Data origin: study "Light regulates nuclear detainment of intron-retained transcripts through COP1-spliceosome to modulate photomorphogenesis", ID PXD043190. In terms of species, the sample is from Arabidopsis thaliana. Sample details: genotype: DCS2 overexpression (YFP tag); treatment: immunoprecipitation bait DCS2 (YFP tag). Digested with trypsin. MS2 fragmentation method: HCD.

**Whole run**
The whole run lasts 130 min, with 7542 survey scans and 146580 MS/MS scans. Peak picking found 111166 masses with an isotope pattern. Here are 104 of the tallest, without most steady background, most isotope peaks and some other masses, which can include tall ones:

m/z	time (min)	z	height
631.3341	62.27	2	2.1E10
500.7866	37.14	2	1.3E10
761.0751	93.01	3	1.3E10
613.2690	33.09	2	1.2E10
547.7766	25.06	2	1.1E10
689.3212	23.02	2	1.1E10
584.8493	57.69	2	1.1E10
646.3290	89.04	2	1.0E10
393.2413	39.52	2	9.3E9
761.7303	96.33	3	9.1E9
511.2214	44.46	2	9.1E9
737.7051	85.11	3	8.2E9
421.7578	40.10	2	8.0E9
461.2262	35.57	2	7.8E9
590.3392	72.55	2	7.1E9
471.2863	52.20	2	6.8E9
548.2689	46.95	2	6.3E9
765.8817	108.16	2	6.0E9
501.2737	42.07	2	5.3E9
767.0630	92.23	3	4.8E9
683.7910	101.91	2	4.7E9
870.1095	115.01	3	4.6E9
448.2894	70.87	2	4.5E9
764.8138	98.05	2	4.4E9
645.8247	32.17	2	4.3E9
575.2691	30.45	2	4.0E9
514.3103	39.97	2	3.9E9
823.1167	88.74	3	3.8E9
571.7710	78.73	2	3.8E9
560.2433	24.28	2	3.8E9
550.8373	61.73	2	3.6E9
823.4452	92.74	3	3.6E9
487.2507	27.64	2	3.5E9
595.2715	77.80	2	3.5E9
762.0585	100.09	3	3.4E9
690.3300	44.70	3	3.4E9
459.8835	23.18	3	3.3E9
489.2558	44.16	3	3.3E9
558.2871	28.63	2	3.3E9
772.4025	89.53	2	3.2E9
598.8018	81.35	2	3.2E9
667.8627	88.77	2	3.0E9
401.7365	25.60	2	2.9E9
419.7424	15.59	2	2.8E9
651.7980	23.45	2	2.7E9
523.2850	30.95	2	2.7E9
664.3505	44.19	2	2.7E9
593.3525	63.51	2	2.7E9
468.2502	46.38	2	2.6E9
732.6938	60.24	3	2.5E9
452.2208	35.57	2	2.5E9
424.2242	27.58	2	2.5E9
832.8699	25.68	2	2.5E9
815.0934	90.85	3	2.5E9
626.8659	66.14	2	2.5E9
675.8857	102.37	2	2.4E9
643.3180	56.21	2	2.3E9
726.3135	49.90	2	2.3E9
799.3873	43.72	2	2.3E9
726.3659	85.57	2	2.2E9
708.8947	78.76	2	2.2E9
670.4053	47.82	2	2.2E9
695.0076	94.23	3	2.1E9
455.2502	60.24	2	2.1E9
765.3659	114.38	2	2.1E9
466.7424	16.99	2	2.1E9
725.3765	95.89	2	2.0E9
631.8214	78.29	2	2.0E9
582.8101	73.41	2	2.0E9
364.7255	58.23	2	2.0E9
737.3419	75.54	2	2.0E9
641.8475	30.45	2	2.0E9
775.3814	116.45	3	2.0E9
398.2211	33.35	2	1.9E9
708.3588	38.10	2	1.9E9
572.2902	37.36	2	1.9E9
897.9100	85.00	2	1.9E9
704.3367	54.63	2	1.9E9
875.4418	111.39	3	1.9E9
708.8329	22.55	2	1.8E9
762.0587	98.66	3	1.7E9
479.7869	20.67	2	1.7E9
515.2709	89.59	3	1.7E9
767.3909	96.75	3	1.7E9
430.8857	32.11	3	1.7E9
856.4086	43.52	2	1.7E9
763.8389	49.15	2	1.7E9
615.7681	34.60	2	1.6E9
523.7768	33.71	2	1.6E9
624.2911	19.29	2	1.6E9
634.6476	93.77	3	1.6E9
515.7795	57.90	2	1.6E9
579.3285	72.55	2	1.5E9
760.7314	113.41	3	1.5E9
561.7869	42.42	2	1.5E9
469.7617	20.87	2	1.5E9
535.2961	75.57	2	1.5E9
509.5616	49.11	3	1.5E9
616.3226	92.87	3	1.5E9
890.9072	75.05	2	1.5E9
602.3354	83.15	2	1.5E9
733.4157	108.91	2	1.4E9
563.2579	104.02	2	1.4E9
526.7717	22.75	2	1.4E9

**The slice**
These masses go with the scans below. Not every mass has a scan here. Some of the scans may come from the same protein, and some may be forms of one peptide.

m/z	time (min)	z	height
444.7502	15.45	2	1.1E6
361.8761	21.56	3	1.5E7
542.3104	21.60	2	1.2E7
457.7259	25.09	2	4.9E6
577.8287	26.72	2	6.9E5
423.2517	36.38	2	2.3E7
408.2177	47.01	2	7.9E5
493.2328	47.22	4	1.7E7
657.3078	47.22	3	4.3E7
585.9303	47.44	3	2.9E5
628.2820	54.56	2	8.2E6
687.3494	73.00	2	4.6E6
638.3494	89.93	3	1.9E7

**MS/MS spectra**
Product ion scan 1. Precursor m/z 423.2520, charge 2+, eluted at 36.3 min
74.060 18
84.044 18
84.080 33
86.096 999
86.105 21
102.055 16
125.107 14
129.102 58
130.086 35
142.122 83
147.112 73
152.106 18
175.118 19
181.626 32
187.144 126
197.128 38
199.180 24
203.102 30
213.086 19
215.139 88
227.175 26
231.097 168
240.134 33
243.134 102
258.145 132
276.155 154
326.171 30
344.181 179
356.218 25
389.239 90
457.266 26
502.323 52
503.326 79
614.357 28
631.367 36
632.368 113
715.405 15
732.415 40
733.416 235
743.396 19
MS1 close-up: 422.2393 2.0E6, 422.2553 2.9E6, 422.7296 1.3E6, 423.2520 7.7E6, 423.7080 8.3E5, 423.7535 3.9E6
Peak identities:
y1	147.112
y2	276.155
y3	389.239
y4	502.323
y5	631.367
y6	732.415
b2	215.139
b3	344.181
b4	457.266
y1-H2O	129.102
y1-NH3	130.086
y2-H2O	258.145
b2-H2O	197.128
b3-H2O	326.171
a2	187.144
int. LI-CO	199.180
int. TE-CO	203.102
int. TE-H2O	213.086
int. LI	227.175
int. TE	231.097
int. EL	243.134
int. ELI	356.218
immonium T	74.060
immonium E-H2O	84.044
immonium K-NH3	84.080
immonium L/I	86.096
immonium E	102.055
Possible sequences:
* ITELIEK: 95%

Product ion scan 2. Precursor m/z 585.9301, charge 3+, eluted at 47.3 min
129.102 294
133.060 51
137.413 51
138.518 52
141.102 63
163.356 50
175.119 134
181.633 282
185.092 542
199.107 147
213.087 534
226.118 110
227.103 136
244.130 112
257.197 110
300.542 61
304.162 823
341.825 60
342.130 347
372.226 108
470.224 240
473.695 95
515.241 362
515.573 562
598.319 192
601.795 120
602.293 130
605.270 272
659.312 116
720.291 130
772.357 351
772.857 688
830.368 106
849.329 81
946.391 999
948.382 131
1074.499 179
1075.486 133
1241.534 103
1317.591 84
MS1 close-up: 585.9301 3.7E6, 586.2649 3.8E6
Peak identities:
y1	175.119
y2	304.162
y4	605.270
y5	720.291
y6	849.329
y7	946.391
y7²⁺	473.695
y8	1074.499
y9²⁺	601.795
y10	1317.591
y10²⁺	659.312
y12²⁺	772.357
y12³⁺	515.241
b2	213.087
a2	185.092
int. PE-CO	199.107
int. PE	227.103
int. DK	244.130
int. KK	257.197
int. DPE	342.130
int. DKK	372.226
int. PEDK	470.224
int. PEDKK	598.319
y12³⁺+i	515.573
y9²⁺+i	602.293
Possible sequences:
* PDPEDKKPEDWDER: 99%

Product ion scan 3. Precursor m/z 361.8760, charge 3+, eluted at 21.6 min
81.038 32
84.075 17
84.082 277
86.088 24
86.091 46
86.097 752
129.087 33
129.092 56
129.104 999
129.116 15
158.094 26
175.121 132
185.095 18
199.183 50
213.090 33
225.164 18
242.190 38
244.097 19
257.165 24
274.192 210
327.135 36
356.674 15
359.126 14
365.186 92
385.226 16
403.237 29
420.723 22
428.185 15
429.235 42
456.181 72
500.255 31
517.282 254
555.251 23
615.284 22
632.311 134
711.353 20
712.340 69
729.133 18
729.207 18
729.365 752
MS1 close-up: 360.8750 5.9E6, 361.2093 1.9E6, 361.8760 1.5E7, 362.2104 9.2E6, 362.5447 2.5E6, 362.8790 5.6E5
Peak identities:
y1	175.121
y2	274.192
y3	403.237
y4	517.282
y5	632.311
y6	729.365
y6²⁺	365.186
y7²⁺	429.235
y1-NH3	158.094
y2-NH3	257.165
y2-NH3²⁺	129.087
y3-H2O	385.226
y4-NH3	500.255
y5-NH3	615.284
y6-H2O	711.353
y6-NH3	712.340
y6-NH3²⁺	356.674
y7-NH3²⁺	420.723
a2	199.183
int. PD-CO	185.095
int. PD	213.090
int. LK	242.190
int. NE	244.097
int. PDN	327.135
int. DNE	359.126
int. PDNE	456.181
int. PDNEV	555.251
immonium K-NH3	84.082
immonium L/I	86.097
immonium R	129.116
Possible sequences:
* ILKPDNEVR: 99%

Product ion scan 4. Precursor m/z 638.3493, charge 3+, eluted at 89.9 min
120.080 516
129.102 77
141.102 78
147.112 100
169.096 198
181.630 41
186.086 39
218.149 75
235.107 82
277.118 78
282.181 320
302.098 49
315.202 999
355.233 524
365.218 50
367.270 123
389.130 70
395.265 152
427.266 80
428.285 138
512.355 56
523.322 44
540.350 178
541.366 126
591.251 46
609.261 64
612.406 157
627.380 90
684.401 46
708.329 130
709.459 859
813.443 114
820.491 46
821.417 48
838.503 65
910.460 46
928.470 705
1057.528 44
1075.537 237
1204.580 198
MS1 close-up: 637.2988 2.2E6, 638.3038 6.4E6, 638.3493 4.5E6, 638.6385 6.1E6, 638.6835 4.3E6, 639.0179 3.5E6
Peak identities:
y1	147.112
y2	218.149
y3	315.202
y4	428.285
y5	541.366
y6	612.406
y7	709.459
y7²⁺	355.233
y8	838.503
b4	427.266
b5	540.350
b6	627.380
b7	684.401
b8	813.443
b9	928.470
b10	1075.537
b11	1204.580
y1-H2O	129.102
y8-H2O	820.491
b5-NH3	523.322
b9-H2O	910.460
b10-H2O	1057.528
a5	512.355
int. PA-CO	141.102
int. PA	169.096
int. AN	186.086
int. FE	277.118
int. PAL	282.181
int. GED	302.098
int. SGED	389.130
int. PALI	395.265
immonium F	120.080
Possible sequences:
* KANLLSGEDFEPALIPAK: 99%

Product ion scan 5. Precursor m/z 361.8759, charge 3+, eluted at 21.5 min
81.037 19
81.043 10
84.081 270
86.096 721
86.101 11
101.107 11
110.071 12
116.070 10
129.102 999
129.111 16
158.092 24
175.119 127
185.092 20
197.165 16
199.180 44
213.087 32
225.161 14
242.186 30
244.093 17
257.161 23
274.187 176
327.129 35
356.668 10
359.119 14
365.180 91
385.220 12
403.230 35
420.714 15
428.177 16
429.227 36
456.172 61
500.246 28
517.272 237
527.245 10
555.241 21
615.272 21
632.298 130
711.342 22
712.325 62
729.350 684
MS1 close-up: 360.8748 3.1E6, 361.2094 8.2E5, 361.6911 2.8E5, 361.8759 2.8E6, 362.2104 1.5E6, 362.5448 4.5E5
Same precursor as scan 3 and at about the same time. The peaks in common include that scan's y1, y2, y3, y4, y5, y6, y6²⁺ and y7²⁺.
Peak identities:
y1	175.119
y2	274.187
y3	403.230
y4	517.272
y5	632.298
y6	729.350
y6²⁺	365.180
y7²⁺	429.227
y1-NH3	158.092
y2-NH3	257.161
y3-H2O	385.220
y4-NH3	500.246
y5-NH3	615.272
y6-H2O	711.342
y6-NH3	712.325
y6-NH3²⁺	356.668
y7-NH3²⁺	420.714
a2	199.180
int. PD-CO	185.092
int. PD	213.087
int. LK	242.186
int. NE	244.093
int. PDN	327.129
int. DNE	359.119
int. PDNE	456.172
int. PDNEV	555.241
immonium K-NH3	84.081
immonium L/I	86.096
immonium K	101.107
Possible sequences:
* ILKPDNEVR: 99%

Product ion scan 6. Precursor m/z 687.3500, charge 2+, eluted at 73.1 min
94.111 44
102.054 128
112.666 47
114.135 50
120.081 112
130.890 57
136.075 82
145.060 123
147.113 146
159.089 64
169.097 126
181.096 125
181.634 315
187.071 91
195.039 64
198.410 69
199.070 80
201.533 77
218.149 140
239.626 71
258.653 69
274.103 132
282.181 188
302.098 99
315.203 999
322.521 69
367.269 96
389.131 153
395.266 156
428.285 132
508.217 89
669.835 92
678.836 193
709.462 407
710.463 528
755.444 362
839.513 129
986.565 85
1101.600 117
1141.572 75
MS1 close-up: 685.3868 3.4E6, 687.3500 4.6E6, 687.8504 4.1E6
Relative to scan 4, the neutral mass is about 539.34 Da lighter. Shared peaks include scan 4's y1, y2, y3, y4 and y7. Moved by the same mass: that scan's b7 to 145.060 (b2 here), b8 to 274.103 (b3 here), b9 to 389.131 (b4 here).
Peak identities:
y1	147.113
y2	218.149
y3	315.203
y4	428.285
y7	709.462
b2	145.060
b3	274.103
b4	389.131
precursor-NH3²⁺	678.836
int. PA	169.097
int. GE	187.071
int. PAL	282.181
int. GED	302.098
int. PALI	395.266
immonium E	102.054
immonium F	120.081
Possible sequences:
* SGEDFEPALIPAK: 99%

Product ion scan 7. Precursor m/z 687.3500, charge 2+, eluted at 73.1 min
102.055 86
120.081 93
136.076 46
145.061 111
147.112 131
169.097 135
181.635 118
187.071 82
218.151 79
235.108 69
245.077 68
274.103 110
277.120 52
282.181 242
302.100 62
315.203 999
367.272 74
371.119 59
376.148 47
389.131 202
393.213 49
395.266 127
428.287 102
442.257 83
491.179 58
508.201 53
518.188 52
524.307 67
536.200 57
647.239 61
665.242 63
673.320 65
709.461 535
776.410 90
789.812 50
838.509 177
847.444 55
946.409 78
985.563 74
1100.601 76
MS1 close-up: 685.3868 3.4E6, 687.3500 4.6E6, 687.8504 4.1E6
Same precursor as scan 6 and at about the same time. The peaks in common include scan 6's b2, b3, b4, y1, y2, y3, y4 and y7.
Peak identities:
y1	147.112
y2	218.151
y3	315.203
y4	428.287
y7	709.461
y8	838.509
y10	1100.601
b2	145.061
b3	274.103
b4	389.131
b5	536.200
b6	665.242
b9	946.409
b4-H2O	371.119
b5-H2O	518.188
a5	508.201
int. PA	169.097
int. GE	187.071
int. ED	245.077
int. FE	277.120
int. PAL	282.181
int. GED	302.100
int. PALI	395.266
immonium E	102.055
immonium F	120.081
Possible sequences:
* SGEDFEPALIPAK: 99%

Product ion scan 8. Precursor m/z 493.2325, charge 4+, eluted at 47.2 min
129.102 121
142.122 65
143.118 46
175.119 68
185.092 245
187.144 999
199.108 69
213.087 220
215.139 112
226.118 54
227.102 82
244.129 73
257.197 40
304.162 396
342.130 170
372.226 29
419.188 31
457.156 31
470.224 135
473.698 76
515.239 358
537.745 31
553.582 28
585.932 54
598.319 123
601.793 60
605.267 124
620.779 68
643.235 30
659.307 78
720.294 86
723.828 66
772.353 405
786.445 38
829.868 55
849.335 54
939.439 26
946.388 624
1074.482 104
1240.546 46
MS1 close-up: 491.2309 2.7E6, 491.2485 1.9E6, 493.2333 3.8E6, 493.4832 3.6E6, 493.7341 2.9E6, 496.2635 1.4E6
Relative to scan 2, this peptide measures about 214.13 Da heavier. Shared peaks include that scan's y6, y7, y7²⁺, y8, y9²⁺, y10²⁺, y12²⁺ and y12³⁺.
Peak identities:
y1	175.119
y2	304.162
y3	419.188
y4	605.267
y5	720.294
y6	849.335
y7	946.388
y7²⁺	473.698
y8	1074.482
y8²⁺	537.745
y9²⁺	601.793
y10²⁺	659.307
y11²⁺	723.828
y12²⁺	772.353
y12³⁺	515.239
y13²⁺	829.868
y13³⁺	553.582
y14³⁺	585.932
b2	215.139
a2	187.144
int. PD-CO	185.092
int. PE-CO	199.108
int. PD	213.087
int. PE	227.102
int. DK	244.129
int. KK	257.197
int. DPE	342.130
int. DKK	372.226
int. DPED	457.156
int. PEDK	470.224
int. PEDKK	598.319
int. PEDWD	643.235
Possible sequences:
* TIPDPEDKKPEDWDER: 99%

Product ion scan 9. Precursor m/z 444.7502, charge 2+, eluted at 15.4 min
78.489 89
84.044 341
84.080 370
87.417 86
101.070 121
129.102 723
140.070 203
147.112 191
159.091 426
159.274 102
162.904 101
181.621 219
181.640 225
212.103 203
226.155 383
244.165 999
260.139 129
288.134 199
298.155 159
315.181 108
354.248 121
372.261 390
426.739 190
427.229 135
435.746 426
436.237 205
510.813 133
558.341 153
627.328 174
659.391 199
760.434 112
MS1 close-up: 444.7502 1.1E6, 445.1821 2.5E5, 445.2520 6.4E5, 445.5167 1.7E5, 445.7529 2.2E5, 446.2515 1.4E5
Peak identities:
y1	147.112
y2	244.165
y3	372.261
y4	558.341
y5	659.391
y6	760.434
y1-H2O	129.102
y2-H2O	226.155
y3-H2O	354.248
b2-H2O	212.103
b5-H2O	627.328
a1	101.070
precursor-H2O²⁺	435.746
precursor-NH3²⁺	436.237
int. TW-CO	260.139
int. TW	288.134
int. WK	315.181
immonium Q-NH3	84.044
immonium K-NH3	84.080
immonium W	159.091
Possible sequences:
* QTTWKPK: 99%

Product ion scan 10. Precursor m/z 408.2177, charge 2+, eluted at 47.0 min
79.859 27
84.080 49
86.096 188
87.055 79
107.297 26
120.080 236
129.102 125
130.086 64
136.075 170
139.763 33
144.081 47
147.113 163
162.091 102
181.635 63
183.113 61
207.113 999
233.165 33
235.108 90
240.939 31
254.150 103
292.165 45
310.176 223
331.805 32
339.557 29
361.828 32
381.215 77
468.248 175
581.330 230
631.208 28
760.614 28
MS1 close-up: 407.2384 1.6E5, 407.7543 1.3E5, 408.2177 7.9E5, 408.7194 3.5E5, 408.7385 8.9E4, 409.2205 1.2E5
Peak identities:
y1	147.113
y2	310.176
y3	381.215
y4	468.248
y5	581.330
b2	235.108
y1-H2O	129.102
y1-NH3	130.086
y2-H2O	292.165
a2	207.113
immonium K-NH3	84.080
immonium L/I	86.096
immonium F	120.080
immonium Y	136.075
Possible sequences:
* SFLSAYK: 99%

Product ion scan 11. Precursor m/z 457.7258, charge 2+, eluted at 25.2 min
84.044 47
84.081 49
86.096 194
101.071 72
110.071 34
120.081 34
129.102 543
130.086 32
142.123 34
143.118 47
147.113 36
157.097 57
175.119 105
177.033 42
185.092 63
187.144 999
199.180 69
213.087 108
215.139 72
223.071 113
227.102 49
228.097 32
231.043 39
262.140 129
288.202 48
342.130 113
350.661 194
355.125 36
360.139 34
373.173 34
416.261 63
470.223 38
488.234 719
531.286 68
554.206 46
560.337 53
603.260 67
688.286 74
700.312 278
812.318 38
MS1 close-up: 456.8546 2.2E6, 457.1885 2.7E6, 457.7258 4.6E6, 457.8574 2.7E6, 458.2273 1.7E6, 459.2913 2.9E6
Peak identities:
y1	147.113
y2	262.140
y4	488.234
y5	603.260
y6	700.312
y6²⁺	350.661
b2	215.139
y1-H2O	129.102
y1-NH3	130.086
y3-H2O	373.173
y4-H2O	470.223
a2	187.144
int. PD-CO	185.092
int. PD	213.087
int. PE	227.102
int. DPE	342.130
int. PDPED	554.206
immonium E-H2O	84.044
immonium K-NH3	84.081
immonium L/I	86.096
Possible sequences:
* TIPDPEDK: 99%

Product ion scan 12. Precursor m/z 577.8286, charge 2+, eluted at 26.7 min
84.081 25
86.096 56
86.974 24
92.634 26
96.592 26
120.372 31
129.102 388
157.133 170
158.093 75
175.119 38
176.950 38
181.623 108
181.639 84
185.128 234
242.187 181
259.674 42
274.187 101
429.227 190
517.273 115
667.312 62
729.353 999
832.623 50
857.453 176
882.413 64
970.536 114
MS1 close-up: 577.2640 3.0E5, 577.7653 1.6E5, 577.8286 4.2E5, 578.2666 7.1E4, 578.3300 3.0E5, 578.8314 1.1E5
Relative to scan 3, this peptide measures about 71.04 Da heavier. The peaks in common include scan 3's y1, y2, y4, y6 and y7²⁺.
Peak identities:
y1	175.119
y2	274.187
y4	517.273
y6	729.353
y7	857.453
y7²⁺	429.227
y8	970.536
b2	185.128
y1-NH3	158.093
a2	157.133
int. LK	242.187
immonium K-NH3	84.081
immonium L/I	86.096
Possible sequences:
* AILKPDNEVR: 99%

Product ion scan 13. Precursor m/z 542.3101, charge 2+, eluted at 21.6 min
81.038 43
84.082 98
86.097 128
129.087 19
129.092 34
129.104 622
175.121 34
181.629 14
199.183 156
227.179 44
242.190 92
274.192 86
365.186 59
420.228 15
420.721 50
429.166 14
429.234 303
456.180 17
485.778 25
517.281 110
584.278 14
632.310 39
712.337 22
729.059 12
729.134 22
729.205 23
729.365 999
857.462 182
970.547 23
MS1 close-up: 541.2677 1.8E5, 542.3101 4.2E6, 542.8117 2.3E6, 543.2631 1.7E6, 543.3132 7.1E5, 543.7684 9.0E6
The same neutral mass as scan 5, at another charge and at about the same time. The peaks in common include that scan's y1, y2, y4, y5, y6, y6²⁺ and y7²⁺.
Peak identities:
y1	175.121
y2	274.192
y4	517.281
y5	632.310
y6	729.365
y6²⁺	365.186
y7	857.462
y7²⁺	429.234
y8	970.547
y8²⁺	485.778
b2	227.179
y6-NH3	712.337
y7-H2O²⁺	420.228
y7-NH3²⁺	420.721
a2	199.183
int. LK	242.190
int. PDNE	456.180
immonium K-NH3	84.082
immonium L/I	86.097
Possible sequences:
* ILKPDNEVR: 99%

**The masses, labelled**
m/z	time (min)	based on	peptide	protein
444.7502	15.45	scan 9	QTTWKPK	CNX1
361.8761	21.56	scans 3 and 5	ILKPDNEVR	CNX1
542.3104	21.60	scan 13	ILKPDNEVR	CNX1
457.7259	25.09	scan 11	TIPDPEDK	CNX1 (or a close relative)
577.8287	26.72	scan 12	AILKPDNEVR	CNX1
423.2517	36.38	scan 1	ITELIEK	CNX1 (or a close relative)
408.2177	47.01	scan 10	SFLSAYK	CNX1 (or a close relative)
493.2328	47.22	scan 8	TIPDPEDKKPEDWDER	CNX1 (or a close relative)
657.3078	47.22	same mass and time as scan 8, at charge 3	TIPDPEDKKPEDWDER	CNX1 (or a close relative)
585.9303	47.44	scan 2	PDPEDKKPEDWDER	CNX1 (or a close relative)
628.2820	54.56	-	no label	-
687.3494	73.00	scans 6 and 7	SGEDFEPALIPAK	CNX1
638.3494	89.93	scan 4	KANLLSGEDFEPALIPAK	CNX1

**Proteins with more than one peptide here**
- Scans 1, 2, 3, 4, 5, 6, 7, 8, 9, 10, 11, 12 and 13: 10 peptides of Calnexin homolog 1 (CNX1, P29402). These scans cover residues 185-194, 204-237, 398-404, 443-449 and 452-458 of its 530 residues. 5 of the peptides could also come from a close relative.